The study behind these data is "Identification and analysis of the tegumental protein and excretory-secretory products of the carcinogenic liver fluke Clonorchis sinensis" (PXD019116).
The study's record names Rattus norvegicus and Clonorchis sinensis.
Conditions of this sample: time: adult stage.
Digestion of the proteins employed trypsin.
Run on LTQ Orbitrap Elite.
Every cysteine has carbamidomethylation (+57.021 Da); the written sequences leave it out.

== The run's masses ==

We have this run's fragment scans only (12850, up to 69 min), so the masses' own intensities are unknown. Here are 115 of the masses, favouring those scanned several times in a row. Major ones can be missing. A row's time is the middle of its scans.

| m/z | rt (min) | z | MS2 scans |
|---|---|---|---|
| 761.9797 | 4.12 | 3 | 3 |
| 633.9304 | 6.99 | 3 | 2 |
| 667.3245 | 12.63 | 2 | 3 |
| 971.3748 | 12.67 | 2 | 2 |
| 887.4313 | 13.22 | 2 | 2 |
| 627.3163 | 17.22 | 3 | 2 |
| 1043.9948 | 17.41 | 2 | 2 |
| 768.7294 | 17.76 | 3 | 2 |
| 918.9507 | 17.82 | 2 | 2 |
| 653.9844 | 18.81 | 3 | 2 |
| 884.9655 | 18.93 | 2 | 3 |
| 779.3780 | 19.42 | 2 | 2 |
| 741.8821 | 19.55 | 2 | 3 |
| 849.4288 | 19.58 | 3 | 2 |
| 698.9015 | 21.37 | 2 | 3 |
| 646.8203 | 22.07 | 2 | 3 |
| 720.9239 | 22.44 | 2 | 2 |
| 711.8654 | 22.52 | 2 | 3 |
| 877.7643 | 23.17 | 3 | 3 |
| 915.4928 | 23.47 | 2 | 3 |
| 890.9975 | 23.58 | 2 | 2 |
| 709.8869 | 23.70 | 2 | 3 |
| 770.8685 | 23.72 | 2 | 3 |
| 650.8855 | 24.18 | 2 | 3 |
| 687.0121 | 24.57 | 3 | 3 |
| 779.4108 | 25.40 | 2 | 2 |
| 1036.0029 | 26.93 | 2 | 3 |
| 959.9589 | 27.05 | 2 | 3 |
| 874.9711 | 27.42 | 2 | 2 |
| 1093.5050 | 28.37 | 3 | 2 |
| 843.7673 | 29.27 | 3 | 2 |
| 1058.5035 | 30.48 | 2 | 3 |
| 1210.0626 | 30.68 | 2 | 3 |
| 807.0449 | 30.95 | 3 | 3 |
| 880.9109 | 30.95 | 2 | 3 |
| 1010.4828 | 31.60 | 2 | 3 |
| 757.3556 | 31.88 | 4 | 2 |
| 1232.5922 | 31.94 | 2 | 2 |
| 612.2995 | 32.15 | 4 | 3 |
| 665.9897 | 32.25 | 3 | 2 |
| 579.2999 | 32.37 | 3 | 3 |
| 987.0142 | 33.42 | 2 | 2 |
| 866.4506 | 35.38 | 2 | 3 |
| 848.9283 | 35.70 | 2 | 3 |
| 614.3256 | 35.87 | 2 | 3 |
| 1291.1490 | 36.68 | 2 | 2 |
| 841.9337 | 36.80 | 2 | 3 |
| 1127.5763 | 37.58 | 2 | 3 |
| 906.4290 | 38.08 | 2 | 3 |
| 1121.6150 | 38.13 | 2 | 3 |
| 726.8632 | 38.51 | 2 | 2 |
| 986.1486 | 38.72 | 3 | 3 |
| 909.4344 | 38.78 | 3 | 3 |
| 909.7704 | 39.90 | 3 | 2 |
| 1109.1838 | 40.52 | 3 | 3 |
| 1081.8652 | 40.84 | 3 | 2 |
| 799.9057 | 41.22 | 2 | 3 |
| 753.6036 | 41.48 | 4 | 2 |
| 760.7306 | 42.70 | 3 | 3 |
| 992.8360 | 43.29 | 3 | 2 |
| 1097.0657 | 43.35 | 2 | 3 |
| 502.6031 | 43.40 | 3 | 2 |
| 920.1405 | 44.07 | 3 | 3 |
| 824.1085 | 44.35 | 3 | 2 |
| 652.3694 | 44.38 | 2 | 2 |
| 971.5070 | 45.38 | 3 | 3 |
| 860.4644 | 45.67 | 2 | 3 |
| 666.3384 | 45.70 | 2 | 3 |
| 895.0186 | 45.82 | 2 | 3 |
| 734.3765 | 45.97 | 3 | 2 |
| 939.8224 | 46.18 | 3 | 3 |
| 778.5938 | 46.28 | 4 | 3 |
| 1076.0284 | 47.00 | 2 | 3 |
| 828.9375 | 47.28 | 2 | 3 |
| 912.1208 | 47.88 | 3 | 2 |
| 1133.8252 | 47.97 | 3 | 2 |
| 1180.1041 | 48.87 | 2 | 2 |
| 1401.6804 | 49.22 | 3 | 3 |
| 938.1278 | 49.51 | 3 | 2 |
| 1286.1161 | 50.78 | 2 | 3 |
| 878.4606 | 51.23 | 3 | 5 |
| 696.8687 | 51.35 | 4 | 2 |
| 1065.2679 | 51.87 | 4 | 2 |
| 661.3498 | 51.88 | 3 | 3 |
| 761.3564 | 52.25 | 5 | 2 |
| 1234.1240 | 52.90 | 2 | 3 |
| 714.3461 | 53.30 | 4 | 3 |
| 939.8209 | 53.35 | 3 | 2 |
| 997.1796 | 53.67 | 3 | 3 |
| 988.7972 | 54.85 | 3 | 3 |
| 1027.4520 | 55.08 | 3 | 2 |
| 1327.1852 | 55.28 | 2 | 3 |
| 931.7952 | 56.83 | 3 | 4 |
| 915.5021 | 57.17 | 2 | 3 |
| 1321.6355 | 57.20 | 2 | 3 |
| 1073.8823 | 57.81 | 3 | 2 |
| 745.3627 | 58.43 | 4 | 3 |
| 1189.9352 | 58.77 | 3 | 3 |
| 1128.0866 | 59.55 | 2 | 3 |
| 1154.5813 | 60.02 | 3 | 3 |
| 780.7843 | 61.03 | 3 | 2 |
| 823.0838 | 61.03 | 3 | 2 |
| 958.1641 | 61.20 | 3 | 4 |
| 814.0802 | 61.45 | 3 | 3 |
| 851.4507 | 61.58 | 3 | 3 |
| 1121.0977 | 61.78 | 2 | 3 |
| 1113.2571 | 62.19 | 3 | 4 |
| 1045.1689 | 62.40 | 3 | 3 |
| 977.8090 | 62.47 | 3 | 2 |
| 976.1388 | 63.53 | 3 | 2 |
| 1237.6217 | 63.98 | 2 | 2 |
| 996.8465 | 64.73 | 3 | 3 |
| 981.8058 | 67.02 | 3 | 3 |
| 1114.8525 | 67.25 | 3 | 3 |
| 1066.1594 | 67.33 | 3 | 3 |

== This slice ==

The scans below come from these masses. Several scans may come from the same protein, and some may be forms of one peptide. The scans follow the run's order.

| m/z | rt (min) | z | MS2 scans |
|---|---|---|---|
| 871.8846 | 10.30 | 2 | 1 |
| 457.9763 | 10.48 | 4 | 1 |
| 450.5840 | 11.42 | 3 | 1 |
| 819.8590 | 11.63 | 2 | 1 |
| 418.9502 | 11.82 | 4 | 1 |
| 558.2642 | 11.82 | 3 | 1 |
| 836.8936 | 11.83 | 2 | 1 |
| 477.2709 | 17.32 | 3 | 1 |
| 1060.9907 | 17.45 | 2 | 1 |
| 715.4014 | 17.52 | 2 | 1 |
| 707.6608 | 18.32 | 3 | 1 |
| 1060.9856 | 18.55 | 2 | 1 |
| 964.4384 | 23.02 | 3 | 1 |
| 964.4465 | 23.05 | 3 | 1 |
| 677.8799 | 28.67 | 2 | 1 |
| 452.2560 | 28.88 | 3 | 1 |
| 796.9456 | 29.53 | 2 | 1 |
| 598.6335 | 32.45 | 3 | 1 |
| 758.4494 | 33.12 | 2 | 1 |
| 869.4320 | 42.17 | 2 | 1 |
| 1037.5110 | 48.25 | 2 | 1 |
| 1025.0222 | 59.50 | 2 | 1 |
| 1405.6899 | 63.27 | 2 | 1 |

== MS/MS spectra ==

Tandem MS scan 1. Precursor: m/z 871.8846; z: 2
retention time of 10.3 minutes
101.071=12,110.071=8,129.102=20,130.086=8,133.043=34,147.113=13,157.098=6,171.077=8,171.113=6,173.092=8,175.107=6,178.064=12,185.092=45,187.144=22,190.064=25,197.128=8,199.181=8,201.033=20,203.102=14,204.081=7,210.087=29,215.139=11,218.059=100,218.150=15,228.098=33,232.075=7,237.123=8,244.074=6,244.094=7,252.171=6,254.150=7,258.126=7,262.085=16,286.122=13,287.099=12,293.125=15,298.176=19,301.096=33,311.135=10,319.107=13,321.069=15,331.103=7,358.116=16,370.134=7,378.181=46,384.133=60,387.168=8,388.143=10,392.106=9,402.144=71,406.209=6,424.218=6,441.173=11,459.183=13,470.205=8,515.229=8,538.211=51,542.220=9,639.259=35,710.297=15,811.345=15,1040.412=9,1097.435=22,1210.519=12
Assignment: GCTTIIGGGDTATCCAK
Match confidence: secure, 99%
Ion assignments: [(129.102, "y1-H2O+"), (130.086, "y1-NH3+"), (133.043, "C(cam) immonium"), (147.113, "y1+"), (171.113, "int IG"), (173.092, "int TA"), (175.107, "int TT-CO"), (185.092, "int TT-H2O"), (187.144, "int TI-CO"), (190.064, "a2+"), (197.128, "int TI-H2O"), (203.102, "int TT"), (204.081, "int CA-CO"), (215.139, "int TI"), (218.059, "b2+"), (218.150, "y2+"), (232.075, "int CA"), (244.074, "int CT-H2O"), (262.085, "int CT"), (287.099, "int GGGD"), (301.096, "b3-H2O+"), (319.107, "b3+"), (321.069, "int CC"), (378.181, "y3+"), (392.106, "int CCA"), (402.144, "b4-H2O+"), (515.229, "b5-H2O+"), (538.211, "y4+"), (639.259, "y5+"), (710.297, "y6+"), (811.345, "y7+"), (1040.412, "y10+"), (1097.435, "y11+"), (1210.519, "y12+")]

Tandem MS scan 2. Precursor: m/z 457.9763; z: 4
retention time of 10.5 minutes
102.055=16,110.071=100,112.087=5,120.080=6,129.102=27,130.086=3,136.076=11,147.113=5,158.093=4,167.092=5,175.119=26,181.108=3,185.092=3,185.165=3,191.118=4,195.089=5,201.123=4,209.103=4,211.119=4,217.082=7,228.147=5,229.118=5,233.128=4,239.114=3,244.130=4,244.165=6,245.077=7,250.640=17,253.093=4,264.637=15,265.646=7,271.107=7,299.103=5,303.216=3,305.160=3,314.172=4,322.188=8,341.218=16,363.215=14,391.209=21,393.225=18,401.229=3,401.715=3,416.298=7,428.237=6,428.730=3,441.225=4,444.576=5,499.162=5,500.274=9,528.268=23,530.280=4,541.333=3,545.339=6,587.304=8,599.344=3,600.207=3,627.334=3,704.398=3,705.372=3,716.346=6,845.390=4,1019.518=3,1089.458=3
Assignment: RAYHVLDEEEGHAFR
Match confidence: secure, 99%
Ion assignments: [(102.055, "E immonium"), (110.071, "H immonium"), (112.087, "R-NH3 immonium"), (120.080, "F immonium"), (136.076, "Y immonium"), (158.093, "y1-NH3+"), (167.092, "int GH-CO"), (175.119, "y1+"), (181.108, "int HA-CO"), (195.089, "int GH"), (201.123, "int LD-CO"), (209.103, "int HA"), (211.119, "b2-NH3+"), (217.082, "int DE-CO"), (228.147, "b2+"), (229.118, "int LD"), (245.077, "int DE"), (264.637, "b4++"), (265.646, "y4++"), (305.160, "y2-NH3+"), (314.172, "b5++"), (322.188, "y2+"), (363.215, "a3+"), (391.209, "b3+"), (393.225, "y3+"), (500.274, "a4+"), (528.268, "b4+"), (530.280, "y4+"), (587.304, "y5+"), (599.344, "a5+"), (627.334, "b5+"), (716.346, "y6+"), (845.390, "y7+"), (1089.458, "y9+")]

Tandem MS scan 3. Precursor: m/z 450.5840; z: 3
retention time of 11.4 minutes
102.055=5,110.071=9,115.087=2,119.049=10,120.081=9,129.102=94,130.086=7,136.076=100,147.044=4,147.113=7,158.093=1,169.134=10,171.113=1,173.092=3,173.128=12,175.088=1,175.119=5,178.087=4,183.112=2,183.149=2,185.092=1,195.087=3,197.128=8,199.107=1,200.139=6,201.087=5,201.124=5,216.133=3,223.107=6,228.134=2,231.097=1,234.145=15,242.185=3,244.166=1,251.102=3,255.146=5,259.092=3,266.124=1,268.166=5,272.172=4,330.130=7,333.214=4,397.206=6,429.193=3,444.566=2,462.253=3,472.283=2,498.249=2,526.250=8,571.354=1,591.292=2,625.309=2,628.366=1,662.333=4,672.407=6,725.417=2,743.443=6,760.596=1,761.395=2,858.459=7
Assignment: YSLKPVAEEVSK
Match confidence: secure, 99%
Ion assignments: [(102.055, "E immonium"), (129.102, "y1-H2O+"), (130.086, "y1-NH3+"), (136.076, "Y immonium"), (147.113, "y1+"), (216.133, "y2-H2O+"), (223.107, "a2+"), (234.145, "y2+"), (251.102, "b2+"), (268.166, "int PVA"), (330.130, "int AEE"), (333.214, "y3+"), (397.206, "int PVAE"), (462.253, "y4+"), (526.250, "int PVAEE"), (591.292, "y5+"), (662.333, "y6+"), (761.395, "y7+"), (858.459, "y8+")]

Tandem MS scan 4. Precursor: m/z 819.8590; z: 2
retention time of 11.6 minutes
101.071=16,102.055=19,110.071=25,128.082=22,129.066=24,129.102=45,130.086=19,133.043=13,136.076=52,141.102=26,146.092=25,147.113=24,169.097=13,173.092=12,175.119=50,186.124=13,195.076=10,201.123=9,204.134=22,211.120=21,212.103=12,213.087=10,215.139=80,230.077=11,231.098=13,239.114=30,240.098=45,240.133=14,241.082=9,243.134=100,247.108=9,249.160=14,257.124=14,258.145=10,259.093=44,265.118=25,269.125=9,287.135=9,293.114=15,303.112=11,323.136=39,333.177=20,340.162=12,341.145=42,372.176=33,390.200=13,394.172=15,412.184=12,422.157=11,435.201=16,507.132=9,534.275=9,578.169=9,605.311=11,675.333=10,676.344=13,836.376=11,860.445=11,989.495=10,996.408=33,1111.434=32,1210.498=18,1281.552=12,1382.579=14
Assignment: QQTAVDCCAAVMER
Match confidence: secure, 99%
Ion assignments: [(101.071, "a1+"), (102.055, "E immonium"), (133.043, "C(cam) immonium"), (175.119, "y1+"), (239.114, "b2-H2O+"), (240.098, "b2-NH3+"), (257.124, "b2+"), (287.135, "y2-NH3+"), (303.112, "int CAA"), (340.162, "b3-H2O+"), (341.145, "b3-NH3+"), (412.184, "b4-NH3+"), (435.201, "y3+"), (507.132, "int DCCA"), (534.275, "y4+"), (605.311, "y5+"), (676.344, "y6+"), (836.376, "y7+"), (996.408, "y8+"), (1111.434, "y9+"), (1210.498, "y10+"), (1281.552, "y11+"), (1382.579, "y12+")]

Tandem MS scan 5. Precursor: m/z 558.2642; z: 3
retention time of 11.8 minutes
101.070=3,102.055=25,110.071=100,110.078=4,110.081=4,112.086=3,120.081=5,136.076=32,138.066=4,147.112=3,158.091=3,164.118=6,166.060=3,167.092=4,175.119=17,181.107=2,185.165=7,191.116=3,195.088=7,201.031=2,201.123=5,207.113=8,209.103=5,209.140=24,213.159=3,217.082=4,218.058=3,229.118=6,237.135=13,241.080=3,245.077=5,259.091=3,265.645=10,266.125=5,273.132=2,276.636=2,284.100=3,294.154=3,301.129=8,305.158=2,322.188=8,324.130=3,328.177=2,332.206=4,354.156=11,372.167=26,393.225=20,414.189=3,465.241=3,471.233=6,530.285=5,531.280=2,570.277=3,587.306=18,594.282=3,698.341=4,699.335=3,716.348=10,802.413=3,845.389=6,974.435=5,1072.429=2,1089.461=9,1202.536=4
Against scan 2, this peptide measures about 156.11 Da lighter. Recurring here: that scan's y2+, y3+, y4+, y4++, y5+, y6+, y7+ and y9+. Moved by the same mass: scan 2's b4+ to 372.167 (b3+ here), b5+ to 471.233 (b4+ here).
Assignment: AYHVLDEEEGHAFR
Match confidence: secure, 99%
Ion assignments: [(102.055, "E immonium"), (110.071, "H immonium"), (112.086, "R-NH3 immonium"), (120.081, "F immonium"), (136.076, "Y immonium"), (158.091, "y1-NH3+"), (167.092, "int GH-CO"), (175.119, "y1+"), (181.107, "int HA-CO"), (185.165, "int VL-CO"), (195.088, "int GH"), (201.123, "int LD-CO"), (207.113, "a2+"), (209.103, "int HA"), (209.140, "int HV-CO"), (213.159, "int VL"), (217.082, "int DE-CO"), (229.118, "int LD"), (237.135, "int HV"), (241.080, "int EE-H2O"), (245.077, "int DE"), (259.091, "int EE"), (265.645, "y4++"), (266.125, "int GHA"), (273.132, "int YH-CO"), (294.154, "y5++"), (301.129, "int YH"), (305.158, "y2-NH3+"), (322.188, "y2+"), (324.130, "int EGH"), (354.156, "b3-H2O+"), (372.167, "b3+"), (393.225, "y3+"), (414.189, "y7-H2O++"), (471.233, "b4+"), (530.285, "y4+"), (570.277, "y5-NH3+"), (587.306, "y5+"), (698.341, "y6-H2O+"), (716.348, "y6+"), (845.389, "y7+"), (974.435, "y8+"), (1072.429, "y9-NH3+"), (1089.461, "y9+"), (1202.536, "y10+")]

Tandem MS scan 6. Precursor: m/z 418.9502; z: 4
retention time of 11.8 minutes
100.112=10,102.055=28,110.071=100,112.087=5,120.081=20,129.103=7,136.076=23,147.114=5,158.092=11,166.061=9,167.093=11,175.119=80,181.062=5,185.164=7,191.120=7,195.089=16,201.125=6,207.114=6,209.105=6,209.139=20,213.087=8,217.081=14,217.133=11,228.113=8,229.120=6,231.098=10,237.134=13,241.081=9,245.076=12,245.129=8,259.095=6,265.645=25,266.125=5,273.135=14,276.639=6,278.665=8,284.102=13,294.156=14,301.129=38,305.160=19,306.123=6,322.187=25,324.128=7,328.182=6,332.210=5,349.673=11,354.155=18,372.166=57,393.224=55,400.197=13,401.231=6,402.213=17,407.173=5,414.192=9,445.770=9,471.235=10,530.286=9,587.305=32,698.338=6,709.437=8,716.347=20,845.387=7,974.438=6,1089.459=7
The same neutral mass as scan 5, at another charge and at about the same time. The peaks in common include that scan's y4+, y4++, y5+, y5++, y6+, y7+, y8+ and y9+.
Assignment: AYHVLDEEEGHAFR
Match confidence: secure, 99%
Ion assignments: [(102.055, "E immonium"), (110.071, "H immonium"), (112.087, "R-NH3 immonium"), (120.081, "F immonium"), (136.076, "Y immonium"), (158.092, "y1-NH3+"), (167.093, "int GH-CO"), (175.119, "y1+"), (195.089, "int GH"), (201.125, "int LD-CO"), (207.114, "a2+"), (209.105, "int HA"), (209.139, "int HV-CO"), (217.081, "int DE-CO"), (229.120, "int LD"), (237.134, "int HV"), (245.076, "int DE"), (265.645, "y4++"), (266.125, "int GHA"), (273.135, "int YH-CO"), (294.156, "y5++"), (301.129, "int YH"), (305.160, "y2-NH3+"), (322.187, "y2+"), (324.128, "int EGH"), (349.673, "y6-H2O++"), (354.155, "b3-H2O+"), (372.166, "b3+"), (393.224, "y3+"), (400.197, "int YHV"), (414.192, "y7-H2O++"), (471.235, "b4+"), (530.286, "y4+"), (587.305, "y5+"), (698.338, "y6-H2O+"), (716.347, "y6+"), (845.387, "y7+"), (974.438, "y8+"), (1089.459, "y9+")]

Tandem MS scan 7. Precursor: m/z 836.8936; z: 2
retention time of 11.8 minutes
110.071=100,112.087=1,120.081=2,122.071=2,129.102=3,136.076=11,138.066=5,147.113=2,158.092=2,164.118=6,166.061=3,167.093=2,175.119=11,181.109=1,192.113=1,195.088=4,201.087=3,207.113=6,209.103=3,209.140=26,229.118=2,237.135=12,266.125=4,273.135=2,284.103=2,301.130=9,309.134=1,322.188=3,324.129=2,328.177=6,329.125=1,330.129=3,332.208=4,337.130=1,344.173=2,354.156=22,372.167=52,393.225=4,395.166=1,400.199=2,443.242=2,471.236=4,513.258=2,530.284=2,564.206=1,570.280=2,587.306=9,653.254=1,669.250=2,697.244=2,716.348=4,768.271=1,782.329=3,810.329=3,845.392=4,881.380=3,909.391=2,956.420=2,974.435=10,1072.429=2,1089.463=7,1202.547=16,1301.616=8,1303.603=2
The same neutral mass as scan 6, in a different charge state and at about the same time. The peaks in common include scan 6's y2+, y3+, y4+, y5+, y6+, y7+, y8+ and y9+.
Assignment: AYHVLDEEEGHAFR
Match confidence: secure, 99%
Ion assignments: [(110.071, "H immonium"), (112.087, "R-NH3 immonium"), (120.081, "F immonium"), (136.076, "Y immonium"), (158.092, "y1-NH3+"), (167.093, "int GH-CO"), (175.119, "y1+"), (181.109, "int HA-CO"), (195.088, "int GH"), (207.113, "a2+"), (209.103, "int HA"), (209.140, "int HV-CO"), (229.118, "int LD"), (237.135, "int HV"), (266.125, "int GHA"), (273.135, "int YH-CO"), (301.130, "int YH"), (322.188, "y2+"), (324.129, "int EGH"), (344.173, "a3+"), (354.156, "b3-H2O+"), (372.167, "b3+"), (393.225, "y3+"), (395.166, "int EGHA"), (400.199, "int YHV"), (443.242, "a4+"), (471.236, "b4+"), (513.258, "y4-NH3+"), (530.284, "y4+"), (570.280, "y5-NH3+"), (587.306, "y5+"), (716.348, "y6+"), (845.392, "y7+"), (956.420, "y8-H2O+"), (974.435, "y8+"), (1072.429, "y9-NH3+"), (1089.463, "y9+"), (1202.547, "y10+"), (1301.616, "y11+")]

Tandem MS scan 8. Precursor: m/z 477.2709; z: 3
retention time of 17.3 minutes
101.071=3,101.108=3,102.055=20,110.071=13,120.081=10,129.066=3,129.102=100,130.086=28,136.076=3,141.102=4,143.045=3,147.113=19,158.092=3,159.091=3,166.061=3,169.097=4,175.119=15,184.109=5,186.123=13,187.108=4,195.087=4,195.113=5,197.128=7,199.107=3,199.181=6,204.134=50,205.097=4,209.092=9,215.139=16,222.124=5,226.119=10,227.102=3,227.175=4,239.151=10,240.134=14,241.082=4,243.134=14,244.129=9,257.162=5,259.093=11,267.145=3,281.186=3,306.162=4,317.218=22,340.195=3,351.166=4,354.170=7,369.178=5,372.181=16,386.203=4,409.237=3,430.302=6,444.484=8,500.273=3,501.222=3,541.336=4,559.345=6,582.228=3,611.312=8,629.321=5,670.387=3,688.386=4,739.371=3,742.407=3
Assignment: GKADMRNVQLLGK
Match confidence: secure, 99%
Ion assignments: [(101.071, "Q immonium"), (101.108, "K immonium"), (120.081, "b3-H2O++"), (129.102, "y1-H2O+"), (130.086, "y1-NH3+"), (147.113, "y1+"), (169.097, "b2-NH3+"), (186.123, "b2+"), (187.108, "y2-NH3+"), (204.134, "y2+"), (239.151, "b3-H2O+"), (240.134, "b3-NH3+"), (257.162, "b3+"), (317.218, "y3+"), (430.302, "y4+"), (541.336, "y5-NH3+")]

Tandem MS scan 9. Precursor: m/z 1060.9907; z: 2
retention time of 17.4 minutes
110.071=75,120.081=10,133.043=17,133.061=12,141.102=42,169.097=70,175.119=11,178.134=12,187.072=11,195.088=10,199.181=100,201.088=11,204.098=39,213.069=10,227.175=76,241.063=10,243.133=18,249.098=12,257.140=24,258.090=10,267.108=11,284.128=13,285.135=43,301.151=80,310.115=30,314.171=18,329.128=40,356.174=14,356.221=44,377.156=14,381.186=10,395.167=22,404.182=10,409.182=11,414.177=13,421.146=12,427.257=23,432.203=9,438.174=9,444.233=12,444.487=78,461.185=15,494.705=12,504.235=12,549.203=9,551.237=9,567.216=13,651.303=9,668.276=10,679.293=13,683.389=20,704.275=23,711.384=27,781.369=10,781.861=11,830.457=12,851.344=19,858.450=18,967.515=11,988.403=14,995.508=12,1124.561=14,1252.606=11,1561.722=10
Assignment: LLEAFHFHEQHGDVCPAN
Match confidence: secure, 99%
Ion assignments: [(110.071, "H immonium"), (120.081, "F immonium"), (133.043, "C(cam) immonium"), (133.061, "y1+"), (141.102, "int PA-CO"), (169.097, "int PA"), (187.072, "y2-NH3+"), (195.088, "int HG"), (199.181, "a2+"), (201.088, "int EA"), (204.098, "y2+"), (227.175, "b2+"), (243.133, "int LE"), (249.098, "int HE-H2O"), (257.140, "int FH-CO"), (258.090, "int CP"), (267.108, "int HE"), (284.128, "y3-NH3+"), (285.135, "int FH"), (301.151, "y3+"), (310.115, "int HGD"), (314.171, "int LEA"), (329.128, "int CPA"), (356.174, "int AFH"), (356.221, "b3+"), (377.156, "int HEQ-H2O"), (395.167, "int HEQ"), (409.182, "int HGDV"), (414.177, "int FHE"), (427.257, "b4+"), (432.203, "int FHF"), (438.174, "int QHGD"), (461.185, "y4+"), (551.237, "int HFHE"), (683.389, "a6+"), (711.384, "b6+"), (781.369, "b13++"), (830.457, "a7+"), (851.344, "y8-H2O+"), (858.450, "b7+"), (967.515, "a8+"), (995.508, "b8+"), (1124.561, "b9+"), (1252.606, "b10+"), (1561.722, "b13+")]

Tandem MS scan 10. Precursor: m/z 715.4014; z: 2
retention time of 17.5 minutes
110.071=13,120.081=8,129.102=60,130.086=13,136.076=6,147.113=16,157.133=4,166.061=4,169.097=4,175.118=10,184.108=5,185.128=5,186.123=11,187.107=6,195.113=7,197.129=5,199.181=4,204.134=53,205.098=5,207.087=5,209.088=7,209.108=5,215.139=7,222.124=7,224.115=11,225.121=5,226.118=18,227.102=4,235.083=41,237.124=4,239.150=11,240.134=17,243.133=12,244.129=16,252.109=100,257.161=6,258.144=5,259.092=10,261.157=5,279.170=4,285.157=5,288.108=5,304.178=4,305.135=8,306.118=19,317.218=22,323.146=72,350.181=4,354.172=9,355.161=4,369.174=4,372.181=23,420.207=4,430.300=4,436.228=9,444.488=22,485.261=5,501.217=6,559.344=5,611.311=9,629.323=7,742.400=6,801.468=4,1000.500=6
Same neutral mass as scan 8, in a different charge state and at about the same time. The peaks in common include scan 8's b2+, b3+, y1+, y2+, y3+ and y4+.
Assignment: GKADMRNVQLLGK
Match confidence: secure, 99%
Ion assignments: [(129.102, "y1-H2O+"), (130.086, "y1-NH3+"), (147.113, "y1+"), (169.097, "b2-NH3+"), (186.123, "b2+"), (187.107, "y2-NH3+"), (204.134, "y2+"), (239.150, "b3-H2O+"), (240.134, "b3-NH3+"), (257.161, "b3+"), (317.218, "y3+"), (355.161, "b4-NH3+"), (430.300, "y4+"), (1000.500, "b9+")]

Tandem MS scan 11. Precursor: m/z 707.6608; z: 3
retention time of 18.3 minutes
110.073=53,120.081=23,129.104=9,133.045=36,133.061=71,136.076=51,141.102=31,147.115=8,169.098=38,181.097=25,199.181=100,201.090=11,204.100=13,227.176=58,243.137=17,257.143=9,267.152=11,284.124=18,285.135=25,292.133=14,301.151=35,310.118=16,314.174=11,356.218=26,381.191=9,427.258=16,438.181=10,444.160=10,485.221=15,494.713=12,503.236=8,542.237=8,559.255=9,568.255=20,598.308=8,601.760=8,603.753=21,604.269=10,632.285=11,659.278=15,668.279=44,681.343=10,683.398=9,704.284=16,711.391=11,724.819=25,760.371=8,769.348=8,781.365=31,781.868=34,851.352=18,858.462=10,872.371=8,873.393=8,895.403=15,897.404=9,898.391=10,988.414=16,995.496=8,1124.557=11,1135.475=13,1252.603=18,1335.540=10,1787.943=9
Same neutral mass as scan 9, at another charge. Shared peaks include scan 9's b7+, b8+, b9+, b10+, b13++, y1+, y2+ and y3+.
Assignment: LLEAFHFHEQHGDVCPAN
Match confidence: secure, 99%
Ion assignments: [(110.073, "H immonium"), (120.081, "F immonium"), (133.045, "C(cam) immonium"), (133.061, "y1+"), (141.102, "int PA-CO"), (169.098, "int PA"), (199.181, "a2+"), (204.100, "y2+"), (227.176, "b2+"), (257.143, "int FH-CO"), (284.124, "y3-NH3+"), (285.135, "int FH"), (301.151, "y3+"), (310.118, "int HGD"), (314.174, "int LEA"), (356.218, "b3+"), (427.258, "b4+"), (444.160, "y4-NH3+"), (542.237, "int FHEQ"), (711.391, "b6+"), (781.365, "b13++"), (781.868, "b13++ M+1"), (851.352, "y8-H2O+"), (858.462, "b7+"), (995.496, "b8+"), (1124.557, "b9+"), (1252.603, "b10+")]

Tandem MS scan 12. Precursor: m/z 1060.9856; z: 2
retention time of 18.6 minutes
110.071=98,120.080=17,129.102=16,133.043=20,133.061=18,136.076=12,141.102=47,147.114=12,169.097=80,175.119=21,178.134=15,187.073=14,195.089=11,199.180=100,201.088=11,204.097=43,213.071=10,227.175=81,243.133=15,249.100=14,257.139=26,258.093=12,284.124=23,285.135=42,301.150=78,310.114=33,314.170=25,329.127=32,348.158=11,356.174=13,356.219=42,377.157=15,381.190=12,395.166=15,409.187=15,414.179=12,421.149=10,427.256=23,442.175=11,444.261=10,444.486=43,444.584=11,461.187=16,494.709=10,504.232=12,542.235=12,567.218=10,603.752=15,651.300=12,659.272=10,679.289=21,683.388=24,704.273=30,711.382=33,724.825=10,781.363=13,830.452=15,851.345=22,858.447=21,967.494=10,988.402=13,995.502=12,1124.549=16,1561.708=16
Same neutral mass as scan 11, in a different charge state and at about the same time. Shared peaks include scan 11's b6+, b7+, b8+, b9+, b13++, y1+, y2+ and y3+.
Assignment: LLEAFHFHEQHGDVCPAN
Match confidence: secure, 99%
Ion assignments: [(110.071, "H immonium"), (120.080, "F immonium"), (133.043, "C(cam) immonium"), (133.061, "y1+"), (141.102, "int PA-CO"), (169.097, "int PA"), (187.073, "y2-NH3+"), (195.089, "int HG"), (199.180, "a2+"), (201.088, "int EA"), (204.097, "y2+"), (227.175, "b2+"), (243.133, "int LE"), (257.139, "int FH-CO"), (258.093, "int CP"), (284.124, "y3-NH3+"), (285.135, "int FH"), (301.150, "y3+"), (310.114, "int HGD"), (314.170, "int LEA"), (329.127, "int CPA"), (348.158, "int EAF"), (356.174, "int AFH"), (356.219, "b3+"), (377.157, "int HEQ-H2O"), (395.166, "int HEQ"), (414.179, "int FHE"), (427.256, "b4+"), (461.187, "y4+"), (542.235, "int FHEQ"), (683.388, "a6+"), (711.382, "b6+"), (781.363, "b13++"), (830.452, "a7+"), (851.345, "y8-H2O+"), (858.447, "b7+"), (995.502, "b8+"), (1124.549, "b9+"), (1561.708, "b13+")]

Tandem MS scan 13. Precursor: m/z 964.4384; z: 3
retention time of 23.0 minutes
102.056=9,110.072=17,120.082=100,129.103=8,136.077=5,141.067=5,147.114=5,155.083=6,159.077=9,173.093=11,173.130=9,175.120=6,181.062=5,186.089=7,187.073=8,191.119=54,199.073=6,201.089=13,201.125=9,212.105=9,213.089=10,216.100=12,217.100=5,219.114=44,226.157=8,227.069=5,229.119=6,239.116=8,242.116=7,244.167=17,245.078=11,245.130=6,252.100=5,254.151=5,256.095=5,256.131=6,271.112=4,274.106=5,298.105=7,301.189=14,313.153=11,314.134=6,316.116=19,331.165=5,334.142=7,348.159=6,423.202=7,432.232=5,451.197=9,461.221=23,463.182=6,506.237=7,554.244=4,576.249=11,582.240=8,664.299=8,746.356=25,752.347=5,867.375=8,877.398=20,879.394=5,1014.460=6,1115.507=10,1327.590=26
Assignment: FAEDANTGTATVESGIPDTHMGLDCGPK
Match confidence: probable, 90%
Ion assignments: [(102.056, "E immonium"), (110.072, "H immonium"), (120.082, "F immonium"), (129.103, "y1-H2O+"), (141.067, "int TG-H2O"), (147.114, "y1+"), (155.083, "int GP"), (159.077, "int TG"), (173.093, "int TA"), (173.130, "int TV-CO"), (186.089, "int AN"), (187.073, "int DA"), (191.119, "a2+"), (201.089, "int AE"), (201.125, "int TV"), (213.089, "int PD"), (216.100, "int NT"), (219.114, "b2+"), (226.157, "y2-H2O+"), (227.069, "int ED-H2O"), (229.119, "int VE"), (239.116, "int TH"), (244.167, "y2+"), (245.078, "int ED"), (256.095, "int ESG-H2O"), (274.106, "int ESG"), (298.105, "int AED-H2O"), (301.189, "y3+"), (316.116, "int AED"), (331.165, "int TGTA"), (348.159, "b3+"), (451.197, "int PDTH"), (461.221, "y4+"), (463.182, "b4+"), (576.249, "y5+"), (582.240, "int PDTHM"), (664.299, "y12++"), (746.356, "y7+"), (877.398, "y8+"), (1014.460, "y9+"), (1115.507, "y10+"), (1327.590, "y12+")]

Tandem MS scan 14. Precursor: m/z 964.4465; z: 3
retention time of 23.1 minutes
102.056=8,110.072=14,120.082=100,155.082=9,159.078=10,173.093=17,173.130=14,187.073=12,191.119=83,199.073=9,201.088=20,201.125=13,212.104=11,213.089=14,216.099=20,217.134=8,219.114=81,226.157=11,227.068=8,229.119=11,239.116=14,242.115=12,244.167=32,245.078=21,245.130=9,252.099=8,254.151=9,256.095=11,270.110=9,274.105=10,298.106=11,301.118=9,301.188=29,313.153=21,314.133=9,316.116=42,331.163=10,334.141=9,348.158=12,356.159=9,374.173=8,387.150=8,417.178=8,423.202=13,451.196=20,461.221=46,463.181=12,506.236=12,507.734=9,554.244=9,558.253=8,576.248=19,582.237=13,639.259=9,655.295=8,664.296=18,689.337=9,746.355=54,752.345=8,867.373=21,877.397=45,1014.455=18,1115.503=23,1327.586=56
Same precursor as scan 13 and at about the same time. The peaks in common include that scan's y4+, y5+, y7+, y8+, y9+, y10+, y12+ and y12++.
Assignment: FAEDANTGTATVESGIPDTHMGLDCGPK
Match confidence: probable, 90%
Ion assignments: [(102.056, "E immonium"), (110.072, "H immonium"), (120.082, "F immonium"), (155.082, "int GP"), (159.078, "int TG"), (173.093, "int TA"), (173.130, "int TV-CO"), (187.073, "int DA"), (191.119, "a2+"), (201.088, "int AE"), (201.125, "int TV"), (213.089, "int PD"), (216.099, "int NT"), (219.114, "b2+"), (226.157, "y2-H2O+"), (227.068, "int ED-H2O"), (229.119, "int VE"), (239.116, "int TH"), (244.167, "y2+"), (245.078, "int ED"), (256.095, "int ESG-H2O"), (274.105, "int ESG"), (298.106, "int AED-H2O"), (301.118, "int DAN"), (301.188, "y3+"), (316.116, "int AED"), (331.163, "int TGTA"), (348.158, "b3+"), (451.196, "int PDTH"), (461.221, "y4+"), (463.181, "b4+"), (507.734, "y9++"), (558.253, "y10++"), (576.248, "y5+"), (582.237, "int PDTHM"), (639.259, "int PDTHMG"), (655.295, "y12-H2O++"), (664.296, "y12++"), (689.337, "y6+"), (746.355, "y7+"), (877.397, "y8+"), (1014.455, "y9+"), (1115.503, "y10+"), (1327.586, "y12+")]

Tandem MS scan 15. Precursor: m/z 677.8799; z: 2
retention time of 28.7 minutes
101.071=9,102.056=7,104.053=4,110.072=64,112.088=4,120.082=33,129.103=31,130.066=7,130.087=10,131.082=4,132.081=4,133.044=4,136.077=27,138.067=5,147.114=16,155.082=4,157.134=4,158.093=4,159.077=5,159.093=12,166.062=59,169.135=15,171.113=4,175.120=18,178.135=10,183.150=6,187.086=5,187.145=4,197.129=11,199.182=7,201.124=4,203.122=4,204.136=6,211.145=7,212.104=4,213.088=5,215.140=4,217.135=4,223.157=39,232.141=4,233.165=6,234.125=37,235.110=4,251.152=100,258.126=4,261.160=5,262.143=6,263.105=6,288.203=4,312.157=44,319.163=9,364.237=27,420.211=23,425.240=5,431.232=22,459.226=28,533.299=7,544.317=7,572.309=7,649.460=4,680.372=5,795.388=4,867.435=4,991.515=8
Assignment: IHLPVDFITGDK
Match confidence: secure, 99%
Ion assignments: [(110.072, "H immonium"), (120.082, "F immonium"), (129.103, "y1-H2O+"), (130.087, "y1-NH3+"), (131.082, "int TG-CO"), (147.114, "y1+"), (159.077, "int TG"), (169.135, "int PV-CO"), (183.150, "int LP-CO"), (187.145, "int IT-CO"), (197.129, "int PV"), (211.145, "int LP"), (215.140, "int IT"), (223.157, "a2+"), (233.165, "int FI-CO"), (235.110, "int DF-CO"), (251.152, "b2+"), (261.160, "int FI"), (262.143, "y2+"), (263.105, "int DF"), (312.157, "int PVD"), (319.163, "y3+"), (364.237, "b3+"), (420.211, "y4+"), (425.240, "int LPVD"), (459.226, "int PVDF"), (533.299, "y5+"), (572.309, "int PVDFI"), (680.372, "y6+"), (795.388, "y7+"), (991.515, "y9+")]

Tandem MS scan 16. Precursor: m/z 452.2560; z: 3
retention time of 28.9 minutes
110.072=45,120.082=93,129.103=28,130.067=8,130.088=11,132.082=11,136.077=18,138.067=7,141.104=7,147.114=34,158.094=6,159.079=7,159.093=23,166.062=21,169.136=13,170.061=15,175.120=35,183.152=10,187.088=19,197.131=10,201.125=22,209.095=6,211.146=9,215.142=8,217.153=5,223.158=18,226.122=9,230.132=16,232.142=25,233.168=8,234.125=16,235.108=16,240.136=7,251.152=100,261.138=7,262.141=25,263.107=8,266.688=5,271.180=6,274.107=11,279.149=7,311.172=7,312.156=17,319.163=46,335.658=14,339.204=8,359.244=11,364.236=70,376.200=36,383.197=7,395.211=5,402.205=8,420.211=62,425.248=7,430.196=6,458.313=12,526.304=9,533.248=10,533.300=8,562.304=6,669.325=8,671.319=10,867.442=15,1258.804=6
The same neutral mass as scan 15, at another charge and at about the same time. Recurring here: scan 15's b2+, b3+, y1+, y2+, y3+, y4+ and y5+.
Assignment: IHLPVDFITGDK
Match confidence: secure, 99%
Ion assignments: [(110.072, "H immonium"), (120.082, "F immonium"), (129.103, "y1-H2O+"), (130.088, "y1-NH3+"), (147.114, "y1+"), (159.079, "int TG"), (169.136, "int PV-CO"), (183.152, "int LP-CO"), (197.131, "int PV"), (211.146, "int LP"), (215.142, "int IT"), (223.158, "a2+"), (235.108, "int DF-CO"), (251.152, "b2+"), (262.141, "y2+"), (263.107, "int DF"), (274.107, "int TGD"), (312.156, "int PVD"), (319.163, "y3+"), (364.236, "b3+"), (402.205, "y4-H2O+"), (420.211, "y4+"), (533.300, "y5+")]

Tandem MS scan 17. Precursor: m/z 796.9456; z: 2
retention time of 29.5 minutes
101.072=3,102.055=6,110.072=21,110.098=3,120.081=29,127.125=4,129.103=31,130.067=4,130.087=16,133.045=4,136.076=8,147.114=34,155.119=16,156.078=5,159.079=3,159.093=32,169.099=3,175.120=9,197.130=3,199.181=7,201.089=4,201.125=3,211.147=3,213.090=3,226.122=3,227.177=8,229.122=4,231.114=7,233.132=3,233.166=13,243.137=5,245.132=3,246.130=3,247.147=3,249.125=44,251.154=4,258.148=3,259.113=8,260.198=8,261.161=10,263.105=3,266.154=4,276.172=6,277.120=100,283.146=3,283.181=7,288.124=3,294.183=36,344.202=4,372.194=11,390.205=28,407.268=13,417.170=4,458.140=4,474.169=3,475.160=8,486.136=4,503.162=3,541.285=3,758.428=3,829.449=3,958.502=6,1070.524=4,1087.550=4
Assignment: TFLPVDVADEVLFK
Match confidence: probable, 90%
Ion assignments: [(102.055, "E immonium"), (120.081, "F immonium"), (129.103, "y1-H2O+"), (130.087, "y1-NH3+"), (147.114, "y1+"), (231.114, "b2-H2O+"), (249.125, "b2+"), (276.172, "y2-H2O+"), (294.183, "y2+"), (344.202, "b3-H2O+"), (407.268, "y3+"), (958.502, "b9+")]

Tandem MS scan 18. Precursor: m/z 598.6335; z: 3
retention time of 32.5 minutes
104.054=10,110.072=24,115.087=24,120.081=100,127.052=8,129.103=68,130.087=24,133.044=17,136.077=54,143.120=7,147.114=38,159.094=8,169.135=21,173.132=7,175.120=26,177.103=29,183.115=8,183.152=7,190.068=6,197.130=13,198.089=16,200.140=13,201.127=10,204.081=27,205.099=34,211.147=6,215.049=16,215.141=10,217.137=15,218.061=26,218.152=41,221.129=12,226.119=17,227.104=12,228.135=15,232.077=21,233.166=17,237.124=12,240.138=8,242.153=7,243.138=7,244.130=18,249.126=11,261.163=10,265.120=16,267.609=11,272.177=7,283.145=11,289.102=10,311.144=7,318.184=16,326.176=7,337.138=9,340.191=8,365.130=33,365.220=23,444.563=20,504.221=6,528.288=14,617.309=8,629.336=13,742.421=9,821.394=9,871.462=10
Assignment: ACGFLMDKELTYFAK
Match confidence: secure, 99%
Ion assignments: [(104.054, "M immonium"), (120.081, "F immonium"), (129.103, "y1-H2O+"), (130.087, "y1-NH3+"), (133.044, "C(cam) immonium"), (136.077, "Y immonium"), (147.114, "y1+"), (183.115, "y3++"), (200.140, "y2-H2O+"), (201.127, "y2-NH3+"), (204.081, "a2+"), (218.152, "y2+"), (232.077, "b2+"), (289.102, "b3+"), (318.184, "int GFL"), (365.130, "int CGF"), (365.220, "y3+"), (528.288, "y4+"), (629.336, "y5+"), (742.421, "y6+"), (871.462, "y7+")]

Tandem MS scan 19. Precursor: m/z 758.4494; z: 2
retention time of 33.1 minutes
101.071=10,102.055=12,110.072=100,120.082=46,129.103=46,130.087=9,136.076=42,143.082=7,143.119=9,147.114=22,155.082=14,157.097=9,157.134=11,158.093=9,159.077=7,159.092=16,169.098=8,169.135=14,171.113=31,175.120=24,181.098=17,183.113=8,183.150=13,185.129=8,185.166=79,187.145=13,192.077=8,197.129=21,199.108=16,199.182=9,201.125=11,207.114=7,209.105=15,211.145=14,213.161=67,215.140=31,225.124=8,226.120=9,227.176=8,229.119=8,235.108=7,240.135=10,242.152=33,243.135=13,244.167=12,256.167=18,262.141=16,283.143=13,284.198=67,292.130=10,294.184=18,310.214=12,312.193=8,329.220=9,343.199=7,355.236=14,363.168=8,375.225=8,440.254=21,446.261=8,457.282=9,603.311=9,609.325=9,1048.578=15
Assignment: IVAALPTIQYALDK
Match confidence: secure, 99%
Ion assignments: [(101.071, "Q immonium"), (129.103, "y1-H2O+"), (130.087, "y1-NH3+"), (136.076, "Y immonium"), (147.114, "y1+"), (185.166, "a2+"), (213.161, "b2+"), (242.152, "int VAA"), (256.167, "int AAL"), (262.141, "y2+"), (284.198, "b3+"), (294.184, "int LPT-H2O"), (312.193, "int LPT"), (343.199, "int TIQ"), (355.236, "b4+"), (363.168, "int QYA"), (375.225, "y3+"), (440.254, "int PTIQ"), (446.261, "y4+"), (609.325, "y5+"), (1048.578, "y9+")]

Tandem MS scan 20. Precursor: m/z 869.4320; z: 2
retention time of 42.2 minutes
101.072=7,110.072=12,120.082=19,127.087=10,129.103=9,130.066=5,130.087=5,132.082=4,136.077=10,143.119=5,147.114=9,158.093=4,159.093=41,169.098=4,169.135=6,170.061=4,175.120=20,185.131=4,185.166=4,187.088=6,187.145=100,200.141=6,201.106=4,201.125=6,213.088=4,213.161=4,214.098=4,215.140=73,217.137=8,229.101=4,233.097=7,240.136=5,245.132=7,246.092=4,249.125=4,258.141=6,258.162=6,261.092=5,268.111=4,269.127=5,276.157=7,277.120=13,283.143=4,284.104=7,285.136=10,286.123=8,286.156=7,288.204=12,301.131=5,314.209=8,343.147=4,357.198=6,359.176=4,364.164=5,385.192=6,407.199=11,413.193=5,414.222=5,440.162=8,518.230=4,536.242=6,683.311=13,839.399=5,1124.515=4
Assignment: TIVWNGPMGVFEMEK
Match confidence: secure, 99%
Ion assignments: [(120.082, "F immonium"), (129.103, "y1-H2O+"), (130.087, "y1-NH3+"), (147.114, "y1+"), (159.093, "W immonium"), (185.166, "int IV-CO"), (187.145, "a2+"), (201.106, "int PM-CO"), (213.161, "int IV"), (215.140, "b2+"), (229.101, "int PM"), (233.097, "int EM-CO"), (249.125, "int FE-CO"), (258.162, "int VW-CO"), (261.092, "int EM"), (269.127, "int NGP"), (276.157, "y2+"), (277.120, "int FE"), (286.123, "int GPM"), (286.156, "int VW"), (301.131, "int WN"), (314.209, "b3+"), (343.147, "int GPMG"), (385.192, "int PMGV"), (407.199, "y3+"), (518.230, "y4-H2O+"), (536.242, "y4+"), (683.311, "y5+"), (839.399, "y7+"), (1124.515, "y10+")]

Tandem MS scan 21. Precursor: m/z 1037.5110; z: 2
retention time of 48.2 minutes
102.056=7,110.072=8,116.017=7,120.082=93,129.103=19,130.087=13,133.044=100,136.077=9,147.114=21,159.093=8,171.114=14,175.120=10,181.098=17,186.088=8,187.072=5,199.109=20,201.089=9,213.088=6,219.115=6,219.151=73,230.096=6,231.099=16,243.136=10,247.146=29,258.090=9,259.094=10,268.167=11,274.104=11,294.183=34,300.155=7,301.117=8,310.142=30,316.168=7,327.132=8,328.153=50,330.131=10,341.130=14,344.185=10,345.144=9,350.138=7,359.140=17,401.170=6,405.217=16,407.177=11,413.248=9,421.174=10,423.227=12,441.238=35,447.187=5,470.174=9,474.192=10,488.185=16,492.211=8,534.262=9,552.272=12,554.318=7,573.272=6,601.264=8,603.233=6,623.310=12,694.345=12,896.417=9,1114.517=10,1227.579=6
Assignment: FVCPTELIAFSDAAEEFK
Match confidence: secure, 99%
Ion assignments: [(102.056, "E immonium"), (120.082, "F immonium"), (129.103, "y1-H2O+"), (130.087, "y1-NH3+"), (133.044, "C(cam) immonium"), (147.114, "y1+"), (219.151, "a2+"), (247.146, "b2+"), (274.104, "int SDA"), (294.183, "y2+"), (310.142, "int PTE-H2O"), (328.153, "int PTE"), (330.131, "int AEE"), (341.130, "int CPT-H2O"), (344.185, "int TEL"), (345.144, "int SDAA"), (350.138, "int FSD"), (359.140, "int CPT"), (401.170, "int AAEE"), (405.217, "y3-H2O+"), (407.177, "b3+"), (421.174, "int AFSD"), (423.227, "y3+"), (441.238, "int PTEL"), (488.185, "int CPTE"), (534.262, "y4-H2O+"), (552.272, "y4+"), (623.310, "y5+"), (694.345, "y6+"), (896.417, "y8+"), (1114.517, "y10+")]

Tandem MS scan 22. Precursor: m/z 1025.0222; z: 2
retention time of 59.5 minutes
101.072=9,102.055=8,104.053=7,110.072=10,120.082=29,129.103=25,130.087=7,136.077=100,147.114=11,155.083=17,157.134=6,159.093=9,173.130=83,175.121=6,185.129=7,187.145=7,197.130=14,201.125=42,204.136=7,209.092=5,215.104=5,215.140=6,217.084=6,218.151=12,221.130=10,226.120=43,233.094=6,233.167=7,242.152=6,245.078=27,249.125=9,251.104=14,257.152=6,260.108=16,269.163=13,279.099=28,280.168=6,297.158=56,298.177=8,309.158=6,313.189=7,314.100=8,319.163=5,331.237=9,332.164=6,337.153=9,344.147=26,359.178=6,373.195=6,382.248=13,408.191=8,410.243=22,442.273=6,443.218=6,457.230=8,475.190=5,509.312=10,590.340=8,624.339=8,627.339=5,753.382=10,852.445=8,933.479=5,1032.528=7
Assignment: SLYDEPGAAIVDEVMQLAK
Match confidence: probable, 90%
Ion assignments: [(101.072, "Q immonium"), (102.055, "E immonium"), (104.053, "M immonium"), (129.103, "y1-H2O+"), (130.087, "y1-NH3+"), (136.077, "Y immonium"), (147.114, "y1+"), (173.130, "a2+"), (201.125, "b2+"), (218.151, "y2+"), (226.120, "int PGA"), (297.158, "int PGAA"), (313.189, "int QLA"), (331.237, "y3+"), (344.147, "int VDE"), (359.178, "int VMQ"), (373.195, "int MQL"), (410.243, "int PGAAI"), (442.273, "y4-NH3+"), (443.218, "int VDEV"), (457.230, "int IVDE"), (475.190, "int DEVM"), (509.312, "int PGAAIV"), (590.340, "y5+"), (933.479, "y8+")]

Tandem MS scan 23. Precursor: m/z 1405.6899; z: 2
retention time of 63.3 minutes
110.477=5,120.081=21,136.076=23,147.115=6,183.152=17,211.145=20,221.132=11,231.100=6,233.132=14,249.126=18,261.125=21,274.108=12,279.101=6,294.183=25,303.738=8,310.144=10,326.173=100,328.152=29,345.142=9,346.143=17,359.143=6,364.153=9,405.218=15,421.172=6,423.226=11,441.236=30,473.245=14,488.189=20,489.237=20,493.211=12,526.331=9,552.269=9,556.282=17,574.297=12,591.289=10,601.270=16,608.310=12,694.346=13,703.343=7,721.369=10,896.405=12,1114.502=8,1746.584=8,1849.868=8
Compared with scan 21, the neutral mass is about 736.36 Da heavier. Shared peaks include that scan's y1+, y2+, y3+, y4+, y6+, y8+ and y10+.
Assignment: YPLDFTFVCPTELIAFSDAAEEFK
Match confidence: probable, 90%
Ion assignments: [(120.081, "F immonium"), (136.076, "Y immonium"), (147.115, "y1+"), (233.132, "a2+"), (261.125, "b2+"), (274.108, "int SDA"), (294.183, "y2+"), (310.144, "int PTE-H2O"), (326.173, "int PLD"), (328.152, "int PTE"), (345.142, "int SDAA"), (346.143, "int DFT-H2O"), (359.143, "int CPT"), (364.153, "int DFT"), (405.218, "y3-H2O+"), (421.172, "int AFSD"), (423.226, "y3+"), (441.236, "int PTEL"), (473.245, "int PLDF"), (489.237, "b4+"), (552.269, "y4+"), (694.346, "y6+"), (896.405, "y8+"), (1114.502, "y10+")]

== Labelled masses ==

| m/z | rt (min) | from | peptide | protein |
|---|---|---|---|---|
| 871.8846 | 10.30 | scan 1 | GCTTIIGGGDTATCCAK | Phosphoglycerate kinase (G7YHG7) |
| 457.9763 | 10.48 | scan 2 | RAYHVLDEEEGHAFR | Thioredoxin peroxidase (H2KUZ0) |
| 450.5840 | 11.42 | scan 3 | YSLKPVAEEVSK | Phosphoglycerate kinase (G7YHG7) |
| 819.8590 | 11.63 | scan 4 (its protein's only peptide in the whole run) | QQTAVDCCAAVMER | Dynein light chain LC6, flagellar outer arm (A0A8T1MYS9) (rests on one peptide) |
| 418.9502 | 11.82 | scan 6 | AYHVLDEEEGHAFR | Thioredoxin peroxidase (H2KUZ0) |
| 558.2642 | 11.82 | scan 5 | AYHVLDEEEGHAFR | Thioredoxin peroxidase (H2KUZ0) |
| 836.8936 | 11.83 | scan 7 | AYHVLDEEEGHAFR | Thioredoxin peroxidase (H2KUZ0) |
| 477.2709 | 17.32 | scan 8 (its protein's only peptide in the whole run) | GKADMRNVQLLGK | Arf guanine nucleotide exchange factor syt1 (A0A8T1M151) (rests on one peptide) |
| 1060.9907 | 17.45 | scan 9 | LLEAFHFHEQHGDVCPAN | Thioredoxin peroxidase (H2KUZ0) |
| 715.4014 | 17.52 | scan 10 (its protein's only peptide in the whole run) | GKADMRNVQLLGK | Arf guanine nucleotide exchange factor syt1 (A0A8T1M151) (rests on one peptide) |
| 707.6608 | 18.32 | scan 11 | LLEAFHFHEQHGDVCPAN | Thioredoxin peroxidase (H2KUZ0) |
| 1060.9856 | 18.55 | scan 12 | LLEAFHFHEQHGDVCPAN | Thioredoxin peroxidase (H2KUZ0) |
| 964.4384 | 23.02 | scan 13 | FAEDANTGTATVESGIPDTHMGLDCGPK | Phosphoglycerate kinase (G7YHG7) |
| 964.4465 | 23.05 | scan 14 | FAEDANTGTATVESGIPDTHMGLDCGPK | Phosphoglycerate kinase (G7YHG7) |
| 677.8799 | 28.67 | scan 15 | IHLPVDFITGDK | Phosphoglycerate kinase (G7YHG7) |
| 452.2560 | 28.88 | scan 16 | IHLPVDFITGDK | Phosphoglycerate kinase (G7YHG7) |
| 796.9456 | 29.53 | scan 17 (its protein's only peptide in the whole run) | TFLPVDVADEVLFK | Uncharacterized protein (A0A8T1MPS9) (rests on one peptide) |
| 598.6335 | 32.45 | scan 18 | ACGFLMDKELTYFAK | Phosphoglycerate kinase (G7YHG7) |
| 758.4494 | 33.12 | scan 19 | IVAALPTIQYALDK | Phosphoglycerate kinase (G7YHG7) |
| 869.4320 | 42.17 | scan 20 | TIVWNGPMGVFEMEK | Phosphoglycerate kinase (G7YHG7) |
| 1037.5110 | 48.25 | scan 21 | FVCPTELIAFSDAAEEFK | Thioredoxin peroxidase (H2KUZ0) |
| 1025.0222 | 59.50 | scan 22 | SLYDEPGAAIVDEVMQLAK | Phosphoglycerate kinase (G7YHG7) |
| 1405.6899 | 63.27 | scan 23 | YPLDFTFVCPTELIAFSDAAEEFK | Thioredoxin peroxidase (H2KUZ0) |

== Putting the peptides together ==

- Scans 1, 3, 13, 14, 15, 16, 18, 19, 20 and 22: 8 peptides of Phosphoglycerate kinase (CLF_107996, G7YHG7). These scans cover residues 39-52, 74-85, 183-197, 254-272, 278-317, 331-345 and 364-380 of its 415 residues.
- Scans 2, 5, 6, 7, 9, 11, 12, 21 and 23: 5 peptides of Thioredoxin peroxidase (CLF_110816, H2KUZ0). These scans cover residues 57-80, 127-141 and 172-189 of its 212 residues.